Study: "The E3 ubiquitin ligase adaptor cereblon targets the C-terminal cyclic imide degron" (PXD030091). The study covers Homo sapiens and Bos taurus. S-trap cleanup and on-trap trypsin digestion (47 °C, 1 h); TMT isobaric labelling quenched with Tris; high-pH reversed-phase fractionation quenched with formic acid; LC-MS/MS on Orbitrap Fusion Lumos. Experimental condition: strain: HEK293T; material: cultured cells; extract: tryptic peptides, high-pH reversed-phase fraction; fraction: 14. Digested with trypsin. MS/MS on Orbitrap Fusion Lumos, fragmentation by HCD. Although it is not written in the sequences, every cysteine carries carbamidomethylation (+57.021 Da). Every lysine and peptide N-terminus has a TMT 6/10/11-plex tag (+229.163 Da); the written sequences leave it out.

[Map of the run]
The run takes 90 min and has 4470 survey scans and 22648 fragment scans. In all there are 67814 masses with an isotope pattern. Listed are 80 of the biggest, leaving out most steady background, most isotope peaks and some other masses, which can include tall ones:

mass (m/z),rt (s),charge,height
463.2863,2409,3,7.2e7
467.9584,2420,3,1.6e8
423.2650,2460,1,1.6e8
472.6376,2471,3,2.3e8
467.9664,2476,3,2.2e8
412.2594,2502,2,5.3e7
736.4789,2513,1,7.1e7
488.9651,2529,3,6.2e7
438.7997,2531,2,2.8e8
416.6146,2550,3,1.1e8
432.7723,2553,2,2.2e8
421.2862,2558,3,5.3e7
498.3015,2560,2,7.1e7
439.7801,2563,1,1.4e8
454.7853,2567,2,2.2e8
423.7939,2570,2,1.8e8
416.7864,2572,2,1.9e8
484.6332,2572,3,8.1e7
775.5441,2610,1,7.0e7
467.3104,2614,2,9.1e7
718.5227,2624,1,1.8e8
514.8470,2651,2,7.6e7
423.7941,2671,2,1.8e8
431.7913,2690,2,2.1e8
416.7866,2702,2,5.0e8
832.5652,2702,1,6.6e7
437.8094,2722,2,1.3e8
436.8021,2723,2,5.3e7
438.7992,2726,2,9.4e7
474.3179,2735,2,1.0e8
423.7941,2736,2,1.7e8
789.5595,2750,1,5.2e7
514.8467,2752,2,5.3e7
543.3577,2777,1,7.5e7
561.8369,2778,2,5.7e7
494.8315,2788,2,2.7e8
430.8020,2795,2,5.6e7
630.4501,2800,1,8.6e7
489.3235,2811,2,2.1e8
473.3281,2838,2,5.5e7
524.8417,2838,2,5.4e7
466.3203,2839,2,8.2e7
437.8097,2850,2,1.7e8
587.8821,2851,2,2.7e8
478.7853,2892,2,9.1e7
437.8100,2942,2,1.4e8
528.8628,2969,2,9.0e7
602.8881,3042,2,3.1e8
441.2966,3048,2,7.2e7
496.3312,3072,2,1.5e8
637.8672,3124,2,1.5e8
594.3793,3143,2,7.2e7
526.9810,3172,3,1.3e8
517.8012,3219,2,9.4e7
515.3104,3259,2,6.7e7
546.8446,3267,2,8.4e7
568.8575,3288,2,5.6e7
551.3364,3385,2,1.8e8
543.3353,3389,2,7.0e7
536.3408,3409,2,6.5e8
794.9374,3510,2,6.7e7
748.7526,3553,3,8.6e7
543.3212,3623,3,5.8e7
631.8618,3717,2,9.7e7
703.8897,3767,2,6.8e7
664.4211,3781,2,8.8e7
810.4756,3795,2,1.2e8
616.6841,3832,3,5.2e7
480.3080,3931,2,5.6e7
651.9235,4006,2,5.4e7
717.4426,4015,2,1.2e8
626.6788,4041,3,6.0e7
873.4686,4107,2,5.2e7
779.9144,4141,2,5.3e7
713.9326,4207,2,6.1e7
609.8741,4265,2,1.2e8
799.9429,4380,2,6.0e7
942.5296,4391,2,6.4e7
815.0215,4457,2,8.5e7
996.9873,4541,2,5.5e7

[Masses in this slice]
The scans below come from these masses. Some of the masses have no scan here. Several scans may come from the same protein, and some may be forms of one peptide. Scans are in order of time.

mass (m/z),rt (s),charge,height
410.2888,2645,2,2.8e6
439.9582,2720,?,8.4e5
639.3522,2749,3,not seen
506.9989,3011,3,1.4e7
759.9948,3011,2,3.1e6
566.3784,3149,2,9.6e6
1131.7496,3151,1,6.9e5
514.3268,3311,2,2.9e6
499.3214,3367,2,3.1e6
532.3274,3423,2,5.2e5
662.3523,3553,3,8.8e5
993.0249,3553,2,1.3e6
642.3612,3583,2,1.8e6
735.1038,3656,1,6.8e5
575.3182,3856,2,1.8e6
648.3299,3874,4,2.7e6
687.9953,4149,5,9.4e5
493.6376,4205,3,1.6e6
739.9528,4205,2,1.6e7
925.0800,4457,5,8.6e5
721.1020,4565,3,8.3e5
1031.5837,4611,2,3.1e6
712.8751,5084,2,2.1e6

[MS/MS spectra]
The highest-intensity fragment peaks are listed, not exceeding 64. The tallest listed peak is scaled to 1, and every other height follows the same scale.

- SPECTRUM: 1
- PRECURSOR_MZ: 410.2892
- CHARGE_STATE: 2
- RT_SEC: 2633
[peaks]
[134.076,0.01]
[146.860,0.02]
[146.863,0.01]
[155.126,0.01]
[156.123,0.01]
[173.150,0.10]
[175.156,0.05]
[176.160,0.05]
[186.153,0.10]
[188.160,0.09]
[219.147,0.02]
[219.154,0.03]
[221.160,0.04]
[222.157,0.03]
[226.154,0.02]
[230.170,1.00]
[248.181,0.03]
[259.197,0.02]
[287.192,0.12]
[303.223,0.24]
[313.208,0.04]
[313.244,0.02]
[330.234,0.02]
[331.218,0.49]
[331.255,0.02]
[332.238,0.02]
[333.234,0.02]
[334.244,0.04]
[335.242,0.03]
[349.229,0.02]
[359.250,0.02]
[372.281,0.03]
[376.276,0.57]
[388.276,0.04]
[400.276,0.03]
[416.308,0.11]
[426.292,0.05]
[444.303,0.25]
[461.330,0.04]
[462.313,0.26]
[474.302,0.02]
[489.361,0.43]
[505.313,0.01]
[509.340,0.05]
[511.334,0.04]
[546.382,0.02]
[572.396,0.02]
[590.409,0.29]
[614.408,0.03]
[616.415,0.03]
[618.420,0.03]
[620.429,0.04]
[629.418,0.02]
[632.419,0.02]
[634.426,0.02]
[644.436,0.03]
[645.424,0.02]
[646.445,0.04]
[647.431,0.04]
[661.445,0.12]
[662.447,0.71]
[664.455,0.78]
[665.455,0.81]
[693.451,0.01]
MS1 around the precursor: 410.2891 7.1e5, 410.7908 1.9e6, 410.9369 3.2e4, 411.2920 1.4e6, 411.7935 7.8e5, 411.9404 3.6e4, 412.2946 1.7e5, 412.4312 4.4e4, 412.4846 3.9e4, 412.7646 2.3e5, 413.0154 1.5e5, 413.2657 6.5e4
Possible sequences: no confident match

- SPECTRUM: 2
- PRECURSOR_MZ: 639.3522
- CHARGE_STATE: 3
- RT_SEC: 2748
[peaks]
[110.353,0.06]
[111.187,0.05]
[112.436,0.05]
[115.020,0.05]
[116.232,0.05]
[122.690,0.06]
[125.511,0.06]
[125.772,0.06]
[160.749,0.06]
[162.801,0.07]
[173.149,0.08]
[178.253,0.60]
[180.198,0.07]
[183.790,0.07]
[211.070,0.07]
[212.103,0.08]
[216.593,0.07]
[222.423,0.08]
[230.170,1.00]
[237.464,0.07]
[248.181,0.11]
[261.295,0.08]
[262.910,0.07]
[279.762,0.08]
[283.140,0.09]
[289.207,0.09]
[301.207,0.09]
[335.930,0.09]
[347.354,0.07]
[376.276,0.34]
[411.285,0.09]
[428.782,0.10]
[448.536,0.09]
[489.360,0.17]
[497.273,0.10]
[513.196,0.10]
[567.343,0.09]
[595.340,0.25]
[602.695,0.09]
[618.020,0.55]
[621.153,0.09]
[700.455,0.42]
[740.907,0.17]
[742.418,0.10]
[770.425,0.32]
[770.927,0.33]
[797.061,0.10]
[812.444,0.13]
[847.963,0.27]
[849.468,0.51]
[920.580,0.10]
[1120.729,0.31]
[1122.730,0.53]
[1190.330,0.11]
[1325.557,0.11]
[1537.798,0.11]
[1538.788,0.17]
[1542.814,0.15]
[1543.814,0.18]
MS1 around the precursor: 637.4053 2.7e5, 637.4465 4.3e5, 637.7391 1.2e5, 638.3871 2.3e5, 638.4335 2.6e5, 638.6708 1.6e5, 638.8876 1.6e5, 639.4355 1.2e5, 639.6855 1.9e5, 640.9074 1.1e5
Possible sequences: no reliable match

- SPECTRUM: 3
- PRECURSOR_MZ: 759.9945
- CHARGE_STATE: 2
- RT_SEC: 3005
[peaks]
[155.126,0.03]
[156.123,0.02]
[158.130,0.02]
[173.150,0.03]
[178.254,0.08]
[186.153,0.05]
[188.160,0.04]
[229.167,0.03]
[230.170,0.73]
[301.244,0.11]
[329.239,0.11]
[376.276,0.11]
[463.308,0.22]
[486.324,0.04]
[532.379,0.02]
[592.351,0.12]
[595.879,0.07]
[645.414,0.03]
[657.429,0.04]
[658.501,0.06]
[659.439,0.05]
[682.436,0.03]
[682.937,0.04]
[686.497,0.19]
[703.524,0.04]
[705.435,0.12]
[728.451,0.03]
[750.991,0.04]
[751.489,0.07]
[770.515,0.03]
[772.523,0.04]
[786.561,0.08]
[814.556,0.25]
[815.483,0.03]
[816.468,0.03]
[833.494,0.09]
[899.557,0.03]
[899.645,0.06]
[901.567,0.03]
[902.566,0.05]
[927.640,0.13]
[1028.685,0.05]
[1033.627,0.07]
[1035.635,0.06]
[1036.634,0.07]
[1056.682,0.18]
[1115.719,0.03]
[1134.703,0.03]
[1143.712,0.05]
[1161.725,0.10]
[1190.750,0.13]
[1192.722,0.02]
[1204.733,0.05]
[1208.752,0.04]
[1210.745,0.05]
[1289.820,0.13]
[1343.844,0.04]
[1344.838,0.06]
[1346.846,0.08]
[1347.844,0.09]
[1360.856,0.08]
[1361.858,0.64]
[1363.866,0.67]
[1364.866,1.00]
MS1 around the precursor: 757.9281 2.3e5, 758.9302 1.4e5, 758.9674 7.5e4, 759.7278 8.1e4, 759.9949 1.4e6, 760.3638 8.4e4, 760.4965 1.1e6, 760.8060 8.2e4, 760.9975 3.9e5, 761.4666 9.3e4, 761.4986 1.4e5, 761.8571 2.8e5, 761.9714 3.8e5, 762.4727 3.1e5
Possible sequences:
#1 VKQIESK: 99%
From: Thioredoxin (TXN, P10599)
Ion assignments: 230.170: cleaved tag | 301.244: a1 | 329.239: b1 | 376.276: y1 | 463.308: y2 | 592.351: y3 | 595.879: y6^2+ | 658.501: a2 | 686.497: b2 | 705.435: y4 | 728.451: KQIE internal | 750.991: precursor-H2O^2+ | 751.489: precursor-NH3^2+ | 786.561: a3 | 814.556: b3 | 815.483: y5-H2O | 816.468: y5-NH3 | 833.494: y5 | 899.645: a4 | 927.640: b4 | 1028.685: a5 | 1056.682: b5 | 1115.719: a6 | 1143.712: b6 | 1190.750: y6

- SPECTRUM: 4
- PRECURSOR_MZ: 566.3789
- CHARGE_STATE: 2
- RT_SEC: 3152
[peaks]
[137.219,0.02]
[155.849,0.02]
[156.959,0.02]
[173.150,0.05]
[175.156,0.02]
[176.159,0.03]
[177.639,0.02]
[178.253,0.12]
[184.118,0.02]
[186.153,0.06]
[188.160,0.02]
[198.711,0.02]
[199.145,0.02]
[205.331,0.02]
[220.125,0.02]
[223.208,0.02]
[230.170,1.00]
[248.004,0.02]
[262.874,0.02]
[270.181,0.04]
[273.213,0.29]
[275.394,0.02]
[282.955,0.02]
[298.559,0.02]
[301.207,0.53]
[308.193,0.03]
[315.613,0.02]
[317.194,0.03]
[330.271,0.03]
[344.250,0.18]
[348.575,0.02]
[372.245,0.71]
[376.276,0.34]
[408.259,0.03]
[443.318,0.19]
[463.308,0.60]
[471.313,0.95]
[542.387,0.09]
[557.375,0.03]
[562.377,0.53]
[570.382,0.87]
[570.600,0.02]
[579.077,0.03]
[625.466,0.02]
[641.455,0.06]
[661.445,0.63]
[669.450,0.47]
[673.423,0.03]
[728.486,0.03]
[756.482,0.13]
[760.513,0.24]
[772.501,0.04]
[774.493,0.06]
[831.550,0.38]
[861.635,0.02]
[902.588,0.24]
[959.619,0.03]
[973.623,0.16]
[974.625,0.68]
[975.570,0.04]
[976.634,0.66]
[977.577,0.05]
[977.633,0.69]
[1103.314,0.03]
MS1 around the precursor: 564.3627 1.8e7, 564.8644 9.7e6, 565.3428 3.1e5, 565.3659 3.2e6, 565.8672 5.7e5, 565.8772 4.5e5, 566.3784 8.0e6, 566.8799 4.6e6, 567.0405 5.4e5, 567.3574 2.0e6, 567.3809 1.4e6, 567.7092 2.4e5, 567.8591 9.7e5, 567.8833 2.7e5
Possible sequences:
#1 AAVVVSK: 99%
From: Nucleolar and coiled-body phosphoprotein 1 (NOLC1, Q14978)
Ion assignments: 199.145: VV internal | 230.170: cleaved tag | 270.181: AVV internal | 273.213: a1 | 301.207: b1 | 344.250: a2 | 372.245: b2 | 376.276: y1 | 443.318: a3 | 463.308: y2 | 471.313: b3 | 542.387: a4 | 557.375: precursor-H2O^2+ | 562.377: y3 | 570.382: b4 | 641.455: a5 | 661.445: y4 | 669.450: b5 | 728.486: a6 | 756.482: b6 | 760.513: y5 | 831.550: y6

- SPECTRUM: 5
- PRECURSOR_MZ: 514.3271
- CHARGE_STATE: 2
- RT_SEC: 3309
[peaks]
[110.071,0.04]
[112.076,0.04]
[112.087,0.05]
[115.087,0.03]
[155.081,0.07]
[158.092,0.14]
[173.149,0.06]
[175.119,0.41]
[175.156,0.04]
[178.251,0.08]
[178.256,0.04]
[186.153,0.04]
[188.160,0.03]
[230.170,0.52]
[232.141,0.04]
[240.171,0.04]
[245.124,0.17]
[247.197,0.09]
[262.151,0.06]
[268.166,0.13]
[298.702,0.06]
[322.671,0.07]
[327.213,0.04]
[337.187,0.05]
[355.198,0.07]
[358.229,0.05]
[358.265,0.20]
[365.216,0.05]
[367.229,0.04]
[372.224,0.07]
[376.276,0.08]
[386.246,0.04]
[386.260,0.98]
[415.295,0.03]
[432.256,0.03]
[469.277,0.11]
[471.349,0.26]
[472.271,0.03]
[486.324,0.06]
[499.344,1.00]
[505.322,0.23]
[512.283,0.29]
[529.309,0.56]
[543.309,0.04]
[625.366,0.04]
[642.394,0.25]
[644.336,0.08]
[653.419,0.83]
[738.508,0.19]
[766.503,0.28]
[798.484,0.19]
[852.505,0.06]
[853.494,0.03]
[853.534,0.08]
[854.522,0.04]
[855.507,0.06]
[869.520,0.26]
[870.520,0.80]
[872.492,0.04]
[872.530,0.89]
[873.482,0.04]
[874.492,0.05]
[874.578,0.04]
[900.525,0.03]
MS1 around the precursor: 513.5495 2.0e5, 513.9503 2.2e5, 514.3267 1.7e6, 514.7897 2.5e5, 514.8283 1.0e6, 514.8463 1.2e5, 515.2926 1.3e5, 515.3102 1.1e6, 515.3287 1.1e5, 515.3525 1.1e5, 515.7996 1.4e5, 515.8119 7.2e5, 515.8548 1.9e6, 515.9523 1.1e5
Possible sequences:
#1 VGIGLPSR: 60%
#2 VGIGPLSR: 10%
From: Myomesin-1 (MYOM1, F1MME6, Bos taurus), if the peptide is right
Ion assignments, assuming the first: 112.087: imm R-NH3 | 158.092: y1-NH3 | 175.119: y1 | 230.170: cleaved tag | 245.124: y2-NH3 | 262.151: y2 | 268.166: GLP internal | 355.198: GLPS internal | 358.265: a2 | 386.260: b2 | 471.349: a3 | 499.344: b3 | 505.322: precursor-H2O^2+ | 512.283: y5-NH3 | 529.309: y5 | 625.366: y6-NH3 | 642.394: y6 | 738.508: a6 | 766.503: b6 | 853.534: b7

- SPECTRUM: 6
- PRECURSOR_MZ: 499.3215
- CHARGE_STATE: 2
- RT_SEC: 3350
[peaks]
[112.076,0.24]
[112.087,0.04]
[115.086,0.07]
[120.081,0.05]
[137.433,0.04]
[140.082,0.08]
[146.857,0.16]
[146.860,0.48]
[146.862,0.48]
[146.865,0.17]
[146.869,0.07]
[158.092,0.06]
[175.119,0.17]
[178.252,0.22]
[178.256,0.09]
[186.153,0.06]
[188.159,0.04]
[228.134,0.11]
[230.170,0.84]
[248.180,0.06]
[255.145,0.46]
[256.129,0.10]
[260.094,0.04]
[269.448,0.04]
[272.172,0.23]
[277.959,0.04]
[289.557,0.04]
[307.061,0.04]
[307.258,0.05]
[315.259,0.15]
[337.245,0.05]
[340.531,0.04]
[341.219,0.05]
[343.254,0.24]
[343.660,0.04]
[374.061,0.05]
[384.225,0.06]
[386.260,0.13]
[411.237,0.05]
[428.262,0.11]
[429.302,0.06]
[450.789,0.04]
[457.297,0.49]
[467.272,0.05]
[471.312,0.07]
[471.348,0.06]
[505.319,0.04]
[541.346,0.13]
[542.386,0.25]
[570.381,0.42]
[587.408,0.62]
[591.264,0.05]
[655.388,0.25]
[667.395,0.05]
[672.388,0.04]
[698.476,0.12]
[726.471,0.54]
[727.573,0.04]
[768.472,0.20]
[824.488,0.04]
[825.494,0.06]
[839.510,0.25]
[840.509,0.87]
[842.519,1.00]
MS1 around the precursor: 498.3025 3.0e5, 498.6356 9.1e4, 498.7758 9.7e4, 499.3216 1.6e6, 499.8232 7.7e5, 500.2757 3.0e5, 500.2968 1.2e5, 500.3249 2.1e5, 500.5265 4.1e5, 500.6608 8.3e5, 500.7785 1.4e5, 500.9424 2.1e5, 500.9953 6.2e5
Possible sequences:
#1 LQALAPR: 98%
From: LGI4 protein (LGI4, A6QLD0, Bos taurus)
Ion assignments: 112.087: imm R-NH3 | 158.092: y1-NH3 | 175.119: y1 | 230.170: cleaved tag | 255.145: y2-NH3 | 272.172: y2 | 315.259: a1 | 343.254: b1 | 471.312: b2 | 655.388: y6 | 698.476: a5 | 726.471: b5

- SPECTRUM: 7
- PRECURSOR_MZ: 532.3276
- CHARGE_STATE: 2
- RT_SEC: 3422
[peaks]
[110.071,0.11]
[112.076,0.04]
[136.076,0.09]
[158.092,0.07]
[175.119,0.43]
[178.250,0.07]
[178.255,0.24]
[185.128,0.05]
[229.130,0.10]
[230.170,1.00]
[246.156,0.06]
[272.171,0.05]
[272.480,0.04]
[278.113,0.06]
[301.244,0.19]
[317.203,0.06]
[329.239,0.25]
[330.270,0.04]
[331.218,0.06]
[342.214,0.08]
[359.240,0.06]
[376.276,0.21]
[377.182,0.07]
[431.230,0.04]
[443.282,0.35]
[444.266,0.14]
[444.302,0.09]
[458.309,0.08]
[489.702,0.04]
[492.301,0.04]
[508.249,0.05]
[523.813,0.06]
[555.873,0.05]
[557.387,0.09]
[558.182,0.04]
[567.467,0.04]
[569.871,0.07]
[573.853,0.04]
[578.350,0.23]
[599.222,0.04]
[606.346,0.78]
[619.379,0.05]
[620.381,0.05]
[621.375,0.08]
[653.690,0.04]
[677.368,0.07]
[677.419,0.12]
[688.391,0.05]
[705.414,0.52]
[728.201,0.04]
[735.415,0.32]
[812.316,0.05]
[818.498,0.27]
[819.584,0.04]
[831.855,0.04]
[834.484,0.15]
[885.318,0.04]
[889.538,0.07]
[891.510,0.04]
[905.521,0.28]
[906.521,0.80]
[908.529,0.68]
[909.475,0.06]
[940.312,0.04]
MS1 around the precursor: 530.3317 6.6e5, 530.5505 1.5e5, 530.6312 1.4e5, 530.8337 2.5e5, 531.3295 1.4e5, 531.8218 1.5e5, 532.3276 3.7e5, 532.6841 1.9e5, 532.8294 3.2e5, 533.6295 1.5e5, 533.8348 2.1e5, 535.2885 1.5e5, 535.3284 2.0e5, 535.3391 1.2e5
Possible sequences:
#1 VNYVLAR: 99%
From: RNA helicase aquarius (AQR, O60306)
Ion assignments: 136.076: imm Y | 158.092: y1-NH3 | 175.119: y1 | 185.128: LA internal | 229.130: y2-NH3 | 230.170: cleaved tag | 246.156: y2 | 278.113: NY internal | 301.244: a1 | 329.239: b1 | 342.214: y3-NH3 | 359.240: y3 | 377.182: NYV internal | 443.282: b2 | 458.309: y4 | 523.813: precursor-NH3^2+ | 578.350: a3 | 606.346: b3 | 621.375: y5 | 677.419: a4 | 688.391: b4-NH3 | 705.414: b4 | 735.415: y6 | 818.498: b5 | 889.538: b6

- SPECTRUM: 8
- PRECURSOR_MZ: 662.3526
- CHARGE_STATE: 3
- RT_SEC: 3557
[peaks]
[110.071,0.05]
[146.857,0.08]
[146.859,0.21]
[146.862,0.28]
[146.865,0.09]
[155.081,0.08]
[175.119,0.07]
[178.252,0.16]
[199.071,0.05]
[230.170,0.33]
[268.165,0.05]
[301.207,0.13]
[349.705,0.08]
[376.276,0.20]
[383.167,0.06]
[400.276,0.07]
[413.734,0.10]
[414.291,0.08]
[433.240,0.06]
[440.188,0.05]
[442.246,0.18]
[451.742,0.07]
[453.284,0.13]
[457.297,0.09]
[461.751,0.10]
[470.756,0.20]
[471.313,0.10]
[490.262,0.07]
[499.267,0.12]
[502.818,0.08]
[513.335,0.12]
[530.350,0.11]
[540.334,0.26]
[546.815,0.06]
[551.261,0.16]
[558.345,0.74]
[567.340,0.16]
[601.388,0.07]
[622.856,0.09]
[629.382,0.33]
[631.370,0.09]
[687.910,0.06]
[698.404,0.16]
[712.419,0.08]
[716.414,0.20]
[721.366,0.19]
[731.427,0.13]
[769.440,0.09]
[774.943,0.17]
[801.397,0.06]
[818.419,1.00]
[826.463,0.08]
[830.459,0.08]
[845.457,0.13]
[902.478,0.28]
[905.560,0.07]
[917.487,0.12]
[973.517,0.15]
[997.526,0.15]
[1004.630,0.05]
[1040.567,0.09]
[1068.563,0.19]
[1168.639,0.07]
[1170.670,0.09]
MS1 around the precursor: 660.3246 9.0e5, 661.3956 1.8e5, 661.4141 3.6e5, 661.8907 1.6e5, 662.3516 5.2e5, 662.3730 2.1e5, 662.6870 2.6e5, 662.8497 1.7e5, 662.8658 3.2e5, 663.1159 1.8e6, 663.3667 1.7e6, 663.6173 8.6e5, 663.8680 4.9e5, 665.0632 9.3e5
Possible sequences:
#1 AVGTPGGGGGGAVPGISAMSR: 99%
From: Protein PRRC2A (PRRC2A, P48634)
Ion assignments: 175.119: y1 | 230.170: cleaved tag | 268.165: AVP internal | 301.207: b1 | 383.167: PGGGGG internal | 400.276: b2 | 457.297: b3 | 530.350: a4 | 540.334: b4-H2O | 551.261: y5 | 558.345: b4 | 712.419: b6 | 721.366: y7 | 769.440: b7 | 801.397: y8-NH3 | 818.419: y8 | 826.463: b8 | 917.487: y9 | 997.526: b11 | 1040.567: a12 | 1068.563: b12

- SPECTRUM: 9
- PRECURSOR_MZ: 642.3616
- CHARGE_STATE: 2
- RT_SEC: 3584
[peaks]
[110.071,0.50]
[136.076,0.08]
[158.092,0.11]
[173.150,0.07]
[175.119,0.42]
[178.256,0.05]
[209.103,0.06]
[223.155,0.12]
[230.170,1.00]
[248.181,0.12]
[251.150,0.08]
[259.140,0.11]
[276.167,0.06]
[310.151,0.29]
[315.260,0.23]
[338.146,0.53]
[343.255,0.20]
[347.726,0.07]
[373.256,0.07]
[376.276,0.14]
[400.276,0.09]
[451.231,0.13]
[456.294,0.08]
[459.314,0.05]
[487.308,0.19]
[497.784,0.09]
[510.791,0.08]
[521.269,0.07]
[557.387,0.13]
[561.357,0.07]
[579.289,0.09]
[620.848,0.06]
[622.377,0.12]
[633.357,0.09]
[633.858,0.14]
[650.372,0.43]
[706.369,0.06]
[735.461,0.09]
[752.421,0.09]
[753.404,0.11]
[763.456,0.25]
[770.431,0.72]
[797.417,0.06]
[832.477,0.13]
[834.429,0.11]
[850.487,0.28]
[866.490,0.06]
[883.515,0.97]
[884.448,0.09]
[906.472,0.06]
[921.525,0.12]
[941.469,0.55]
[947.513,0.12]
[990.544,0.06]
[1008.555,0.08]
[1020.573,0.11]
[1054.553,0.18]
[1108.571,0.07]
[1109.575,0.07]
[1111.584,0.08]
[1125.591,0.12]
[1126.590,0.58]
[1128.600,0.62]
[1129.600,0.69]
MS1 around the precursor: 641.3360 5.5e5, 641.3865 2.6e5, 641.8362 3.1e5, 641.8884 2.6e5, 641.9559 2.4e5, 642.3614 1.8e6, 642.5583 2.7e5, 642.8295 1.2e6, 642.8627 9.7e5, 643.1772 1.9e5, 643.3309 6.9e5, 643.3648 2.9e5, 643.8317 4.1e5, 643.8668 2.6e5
Possible sequences:
#1 IGSYLSASTR: 99%
From: N-terminal kinase-like protein (SCYL1, Q96KG9)
Ion assignments: 136.076: imm Y | 158.092: y1-NH3 | 175.119: y1 | 230.170: cleaved tag | 259.140: y2-NH3 | 276.167: y2 | 315.260: a1 | 343.255: b1 | 400.276: b2 | 459.314: a3 | 487.308: b3 | 521.269: y5 | 622.377: a4 | 633.357: precursor-H2O^2+ | 633.858: precursor-H2O^2+ M+1 | 650.372: b4 | 735.461: a5 | 763.456: b5 | 797.417: y7 | 832.477: b6-H2O | 850.487: b6 | 884.448: y8 | 921.525: b7 | 941.469: y9 | 990.544: b8-H2O | 1008.555: b8

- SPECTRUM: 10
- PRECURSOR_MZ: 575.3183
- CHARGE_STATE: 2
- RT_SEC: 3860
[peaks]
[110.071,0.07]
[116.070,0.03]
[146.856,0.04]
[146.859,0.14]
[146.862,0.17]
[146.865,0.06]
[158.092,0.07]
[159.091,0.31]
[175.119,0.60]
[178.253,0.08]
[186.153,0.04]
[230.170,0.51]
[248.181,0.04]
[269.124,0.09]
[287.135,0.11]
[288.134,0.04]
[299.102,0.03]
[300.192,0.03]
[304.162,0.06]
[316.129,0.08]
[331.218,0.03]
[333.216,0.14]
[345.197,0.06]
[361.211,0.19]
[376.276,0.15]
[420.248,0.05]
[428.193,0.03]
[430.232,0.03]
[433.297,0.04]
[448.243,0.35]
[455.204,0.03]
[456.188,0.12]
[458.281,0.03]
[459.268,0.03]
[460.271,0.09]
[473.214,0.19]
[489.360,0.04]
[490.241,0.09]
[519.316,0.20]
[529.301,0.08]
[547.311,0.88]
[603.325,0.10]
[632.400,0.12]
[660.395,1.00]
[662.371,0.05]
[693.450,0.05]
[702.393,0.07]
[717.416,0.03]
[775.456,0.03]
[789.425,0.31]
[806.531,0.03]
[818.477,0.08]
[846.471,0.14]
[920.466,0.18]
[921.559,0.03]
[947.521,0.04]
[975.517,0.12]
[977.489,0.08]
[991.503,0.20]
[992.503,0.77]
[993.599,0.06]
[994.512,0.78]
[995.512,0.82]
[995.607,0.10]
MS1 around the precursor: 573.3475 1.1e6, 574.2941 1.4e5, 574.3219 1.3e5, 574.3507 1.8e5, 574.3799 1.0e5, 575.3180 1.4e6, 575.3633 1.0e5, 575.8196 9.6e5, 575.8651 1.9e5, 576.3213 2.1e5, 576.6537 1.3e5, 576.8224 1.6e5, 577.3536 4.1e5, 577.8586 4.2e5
Possible sequences:
#1 MSVIWER: 99%
From: Dihydropyrimidinase-related protein 5 (DPYSL5, Q9BPU6)
Ion assignments: 158.092: y1-NH3 | 159.091: imm W | 175.119: y1 | 230.170: cleaved tag | 287.135: y2-NH3 | 288.134: WE-CO internal | 300.192: SVI internal | 304.162: y2 | 316.129: WE internal | 333.216: a1 | 361.211: b1 | 420.248: a2 | 430.232: b2-H2O | 448.243: b2 | 473.214: y3-NH3 | 490.241: y3 | 519.316: a3 | 529.301: b3-H2O | 547.311: b3 | 603.325: y4 | 632.400: a4 | 660.395: b4 | 702.393: y5 | 789.425: y6 | 818.477: a5 | 846.471: b5 | 947.521: a6 | 975.517: b6

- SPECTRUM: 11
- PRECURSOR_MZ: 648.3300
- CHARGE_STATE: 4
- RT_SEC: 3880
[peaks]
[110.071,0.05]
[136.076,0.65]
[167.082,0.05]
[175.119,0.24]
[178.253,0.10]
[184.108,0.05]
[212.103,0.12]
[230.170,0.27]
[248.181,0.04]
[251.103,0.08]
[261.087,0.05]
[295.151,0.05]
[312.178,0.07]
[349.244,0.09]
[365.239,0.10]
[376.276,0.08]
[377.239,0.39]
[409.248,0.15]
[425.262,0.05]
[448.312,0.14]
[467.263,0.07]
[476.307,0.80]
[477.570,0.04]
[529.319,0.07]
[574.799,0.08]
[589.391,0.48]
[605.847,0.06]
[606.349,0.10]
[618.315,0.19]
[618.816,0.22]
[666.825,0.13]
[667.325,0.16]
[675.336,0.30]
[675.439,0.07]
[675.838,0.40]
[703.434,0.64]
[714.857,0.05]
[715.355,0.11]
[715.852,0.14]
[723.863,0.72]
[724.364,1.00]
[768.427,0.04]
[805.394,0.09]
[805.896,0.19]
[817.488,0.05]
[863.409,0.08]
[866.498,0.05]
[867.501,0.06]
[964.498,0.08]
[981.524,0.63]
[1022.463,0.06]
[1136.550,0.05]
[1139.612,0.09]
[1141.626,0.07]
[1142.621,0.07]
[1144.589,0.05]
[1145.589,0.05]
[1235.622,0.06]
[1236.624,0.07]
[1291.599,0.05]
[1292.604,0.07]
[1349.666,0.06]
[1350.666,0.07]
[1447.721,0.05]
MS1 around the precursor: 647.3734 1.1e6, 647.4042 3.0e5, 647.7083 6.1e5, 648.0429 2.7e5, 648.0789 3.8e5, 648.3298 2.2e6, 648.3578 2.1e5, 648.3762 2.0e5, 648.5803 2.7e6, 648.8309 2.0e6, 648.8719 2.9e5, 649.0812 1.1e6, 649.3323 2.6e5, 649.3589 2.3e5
Possible sequences: no peptide assigned

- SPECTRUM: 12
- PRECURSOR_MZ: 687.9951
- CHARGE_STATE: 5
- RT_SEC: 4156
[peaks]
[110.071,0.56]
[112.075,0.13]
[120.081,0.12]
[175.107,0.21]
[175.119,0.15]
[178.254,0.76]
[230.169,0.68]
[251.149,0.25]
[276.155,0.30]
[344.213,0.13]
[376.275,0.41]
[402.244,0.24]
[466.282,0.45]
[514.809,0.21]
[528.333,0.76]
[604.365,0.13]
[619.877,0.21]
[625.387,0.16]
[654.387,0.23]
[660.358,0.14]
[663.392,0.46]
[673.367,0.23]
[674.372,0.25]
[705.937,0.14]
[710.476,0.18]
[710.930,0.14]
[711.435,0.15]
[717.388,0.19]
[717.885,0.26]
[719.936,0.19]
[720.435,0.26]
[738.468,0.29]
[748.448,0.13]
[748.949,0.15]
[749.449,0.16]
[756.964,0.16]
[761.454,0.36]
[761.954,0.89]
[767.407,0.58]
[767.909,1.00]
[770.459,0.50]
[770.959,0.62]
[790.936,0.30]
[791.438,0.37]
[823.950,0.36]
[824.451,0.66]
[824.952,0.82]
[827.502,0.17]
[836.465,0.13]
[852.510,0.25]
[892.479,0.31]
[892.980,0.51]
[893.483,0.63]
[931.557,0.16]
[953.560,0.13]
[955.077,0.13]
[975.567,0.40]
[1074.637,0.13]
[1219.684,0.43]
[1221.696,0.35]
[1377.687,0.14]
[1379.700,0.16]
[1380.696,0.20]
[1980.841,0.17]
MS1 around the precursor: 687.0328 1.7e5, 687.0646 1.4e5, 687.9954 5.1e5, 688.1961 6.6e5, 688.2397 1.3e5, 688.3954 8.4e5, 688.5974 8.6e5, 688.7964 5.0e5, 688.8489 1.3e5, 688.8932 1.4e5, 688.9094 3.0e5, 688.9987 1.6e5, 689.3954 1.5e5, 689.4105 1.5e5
Possible sequences:
#1 NTKEPPLSLTIHLTSPVVREEMEK: 99%
From: Interleukin enhancer-binding factor 3 (ILF3, Q12906)
Ion assignments: 110.071: imm H | 230.169: cleaved tag | 344.213: b1 | 376.275: y1 | 466.282: b4^2+ | 514.809: b5^2+ | 619.877: b7^2+ | 625.387: PLSLTI internal | 654.387: b8-H2O^2+ | 663.392: b8^2+ | 673.367: y9^2+ | 710.930: b9-H2O^2+ | 711.435: b9-H2O^2+ M+1 | 719.936: b9^2+ | 720.435: b9^2+ M+1 | 761.454: b10-H2O^2+ | 767.407: y11^2+ | 767.909: y11^2+ M+1 | 770.459: b10^2+ | 770.959: b10^2+ M+1 | 823.950: y12^2+ | 824.451: y12^2+ M+1 | 824.952: y12^2+ M+2 | 892.479: y13^2+ | 892.980: y13^2+ M+1 | 893.483: y13^2+ M+2 | 931.557: b4

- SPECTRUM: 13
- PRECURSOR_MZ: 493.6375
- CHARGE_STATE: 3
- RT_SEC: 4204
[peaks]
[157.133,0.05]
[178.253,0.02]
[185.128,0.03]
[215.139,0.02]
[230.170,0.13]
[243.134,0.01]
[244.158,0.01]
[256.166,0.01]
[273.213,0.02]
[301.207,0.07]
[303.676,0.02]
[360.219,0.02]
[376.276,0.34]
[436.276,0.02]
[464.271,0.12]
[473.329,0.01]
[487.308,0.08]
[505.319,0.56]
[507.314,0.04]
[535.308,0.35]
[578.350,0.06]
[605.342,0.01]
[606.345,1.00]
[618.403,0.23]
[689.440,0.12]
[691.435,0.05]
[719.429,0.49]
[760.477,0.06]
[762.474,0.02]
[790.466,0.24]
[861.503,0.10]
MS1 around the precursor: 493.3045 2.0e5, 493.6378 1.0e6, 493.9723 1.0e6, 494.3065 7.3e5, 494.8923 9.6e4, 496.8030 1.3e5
Possible sequences:
#1 AYAALAALEK: 99%
From: Interleukin enhancer-binding factor 3 (ILF3, Q12906)
Ion assignments: 157.133: AL-CO internal | 185.128: AL internal | 215.139: LE-CO internal | 230.170: cleaved tag | 243.134: LE internal | 244.158: y2-H2O^2+ | 256.166: AAL internal | 273.213: a1 | 301.207: b1 | 376.276: y1 | 436.276: a2 | 464.271: b2 | 487.308: y2-H2O | 505.319: y2 | 507.314: a3 | 535.308: b3 | 578.350: a4 | 606.345: b4 | 618.403: y3 | 689.440: y4 | 691.435: a5 | 719.429: b5 | 760.477: y5 | 762.474: a6 | 790.466: b6 | 861.503: b7

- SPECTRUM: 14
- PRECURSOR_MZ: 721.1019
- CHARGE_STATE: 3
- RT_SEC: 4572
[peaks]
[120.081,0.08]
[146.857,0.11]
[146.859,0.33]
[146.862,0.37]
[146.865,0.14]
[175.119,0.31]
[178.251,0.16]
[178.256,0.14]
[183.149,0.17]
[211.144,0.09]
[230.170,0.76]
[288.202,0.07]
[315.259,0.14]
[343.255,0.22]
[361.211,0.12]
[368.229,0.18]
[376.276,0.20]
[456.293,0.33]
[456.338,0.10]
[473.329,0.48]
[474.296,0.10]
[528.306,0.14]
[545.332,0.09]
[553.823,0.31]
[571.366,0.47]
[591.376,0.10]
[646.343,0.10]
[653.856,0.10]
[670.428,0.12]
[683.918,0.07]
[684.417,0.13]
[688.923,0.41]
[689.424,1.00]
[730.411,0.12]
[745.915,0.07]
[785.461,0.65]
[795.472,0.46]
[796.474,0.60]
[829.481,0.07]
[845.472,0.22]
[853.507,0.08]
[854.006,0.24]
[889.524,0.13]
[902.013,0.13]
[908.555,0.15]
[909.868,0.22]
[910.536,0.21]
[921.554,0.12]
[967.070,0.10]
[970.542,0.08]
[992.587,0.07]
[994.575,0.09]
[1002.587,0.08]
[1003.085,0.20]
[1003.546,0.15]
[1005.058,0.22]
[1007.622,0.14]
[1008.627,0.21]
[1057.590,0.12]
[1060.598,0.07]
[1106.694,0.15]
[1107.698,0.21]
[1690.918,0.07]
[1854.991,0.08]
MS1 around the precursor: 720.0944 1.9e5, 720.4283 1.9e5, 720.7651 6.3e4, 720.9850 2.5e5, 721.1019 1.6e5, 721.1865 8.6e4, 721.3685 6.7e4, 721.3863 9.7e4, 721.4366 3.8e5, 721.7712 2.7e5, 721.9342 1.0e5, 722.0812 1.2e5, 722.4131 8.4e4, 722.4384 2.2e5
Possible sequences:
#1 LLDVDNRVVLPIEAPIR: 99%
From: Cytochrome c oxidase subunit 2 (MT-CO2, P00403)
Ion assignments: 175.119: y1 | 230.170: cleaved tag | 288.202: y2 | 315.259: a1 | 343.255: b1 | 368.229: y3-NH3 | 456.293: y4 | 456.338: b2 | 528.306: b7^2+ | 545.332: y10-NH3^2+ | 571.366: b3 | 670.428: b4 | 683.918: b10^2+ | 688.923: y12^2+ | 785.461: b5 | 795.472: y7 | 853.507: b13^2+ | 908.555: y8 | 1007.622: y9 | 1106.694: y10 | 1107.698: y10 M+1

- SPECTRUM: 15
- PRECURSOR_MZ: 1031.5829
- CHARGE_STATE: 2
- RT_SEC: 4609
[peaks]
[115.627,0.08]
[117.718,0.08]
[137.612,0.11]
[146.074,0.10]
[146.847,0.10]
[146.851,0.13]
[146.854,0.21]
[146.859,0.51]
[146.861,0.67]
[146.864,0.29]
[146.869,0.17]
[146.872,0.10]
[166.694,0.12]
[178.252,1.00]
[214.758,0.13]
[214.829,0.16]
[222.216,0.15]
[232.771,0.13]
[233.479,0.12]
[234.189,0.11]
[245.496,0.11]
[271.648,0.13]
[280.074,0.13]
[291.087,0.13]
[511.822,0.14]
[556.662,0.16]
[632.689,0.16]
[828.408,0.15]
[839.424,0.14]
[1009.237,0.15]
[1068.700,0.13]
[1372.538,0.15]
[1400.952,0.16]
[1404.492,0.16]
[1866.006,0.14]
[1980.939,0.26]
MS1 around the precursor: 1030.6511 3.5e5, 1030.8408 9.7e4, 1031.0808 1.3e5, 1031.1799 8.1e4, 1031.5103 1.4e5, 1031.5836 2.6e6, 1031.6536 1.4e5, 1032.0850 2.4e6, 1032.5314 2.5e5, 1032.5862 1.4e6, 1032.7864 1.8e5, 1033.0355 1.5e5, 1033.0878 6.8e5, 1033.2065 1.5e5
Possible sequences: none found

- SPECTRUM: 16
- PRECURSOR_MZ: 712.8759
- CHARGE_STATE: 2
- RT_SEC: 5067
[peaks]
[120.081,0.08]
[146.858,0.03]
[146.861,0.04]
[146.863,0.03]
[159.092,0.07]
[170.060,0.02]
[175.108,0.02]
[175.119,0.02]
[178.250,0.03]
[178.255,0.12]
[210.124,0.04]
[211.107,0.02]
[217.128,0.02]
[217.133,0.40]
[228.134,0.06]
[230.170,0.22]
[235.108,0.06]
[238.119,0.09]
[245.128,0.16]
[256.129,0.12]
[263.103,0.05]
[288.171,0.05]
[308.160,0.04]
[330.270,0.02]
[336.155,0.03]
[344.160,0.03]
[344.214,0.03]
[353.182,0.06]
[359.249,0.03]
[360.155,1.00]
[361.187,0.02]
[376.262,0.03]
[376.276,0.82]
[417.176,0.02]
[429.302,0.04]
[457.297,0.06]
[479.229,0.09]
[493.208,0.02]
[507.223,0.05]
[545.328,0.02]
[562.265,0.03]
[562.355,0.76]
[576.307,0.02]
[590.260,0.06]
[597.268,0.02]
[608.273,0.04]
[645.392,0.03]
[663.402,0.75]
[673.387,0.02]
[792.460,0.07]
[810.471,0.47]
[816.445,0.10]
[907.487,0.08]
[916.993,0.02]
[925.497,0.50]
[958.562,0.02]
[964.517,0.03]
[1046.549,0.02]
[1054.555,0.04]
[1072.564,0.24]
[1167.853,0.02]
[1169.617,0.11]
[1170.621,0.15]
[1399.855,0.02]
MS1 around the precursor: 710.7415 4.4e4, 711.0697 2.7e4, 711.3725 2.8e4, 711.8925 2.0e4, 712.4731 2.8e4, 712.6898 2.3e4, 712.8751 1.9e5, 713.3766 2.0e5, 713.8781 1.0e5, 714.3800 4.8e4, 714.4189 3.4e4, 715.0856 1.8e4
Possible sequences: none found

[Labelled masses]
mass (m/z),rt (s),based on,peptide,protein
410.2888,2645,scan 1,unknown,-
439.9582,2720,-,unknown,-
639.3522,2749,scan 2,unknown,-
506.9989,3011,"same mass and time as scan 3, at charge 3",VKQIESK,TXN
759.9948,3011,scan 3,VKQIESK,TXN
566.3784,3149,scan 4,AAVVVSK,NOLC1
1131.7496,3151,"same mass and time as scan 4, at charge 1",AAVVVSK,NOLC1
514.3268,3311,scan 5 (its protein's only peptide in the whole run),VGIGLPSR (uncertain),"MYOM1, if the peptide is right (rests on one peptide)"
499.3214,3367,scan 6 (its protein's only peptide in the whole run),LQALAPR,LGI4 (rests on one peptide)
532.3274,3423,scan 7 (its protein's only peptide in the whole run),VNYVLAR,AQR (rests on one peptide)
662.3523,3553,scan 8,AVGTPGGGGGGAVPGISAMSR,PRRC2A
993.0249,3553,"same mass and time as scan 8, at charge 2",AVGTPGGGGGGAVPGISAMSR,PRRC2A
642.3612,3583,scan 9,IGSYLSASTR,SCYL1
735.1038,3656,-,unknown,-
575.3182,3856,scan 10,MSVIWER,DPYSL5
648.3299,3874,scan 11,unknown,-
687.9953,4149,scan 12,NTKEPPLSLTIHLTSPVVREEMEK,ILF3
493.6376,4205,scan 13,AYAALAALEK,ILF3
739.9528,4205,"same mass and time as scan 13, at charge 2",AYAALAALEK,ILF3
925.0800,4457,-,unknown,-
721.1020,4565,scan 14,LLDVDNRVVLPIEAPIR,MT-CO2
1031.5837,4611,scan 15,unknown,-
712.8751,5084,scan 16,unknown,-

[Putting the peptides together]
- Scans 12 and 13: 2 peptides of Interleukin enhancer-binding factor 3 (ILF3, Q12906). These scans cover residues 159-182 and 578-587 of its 894 residues.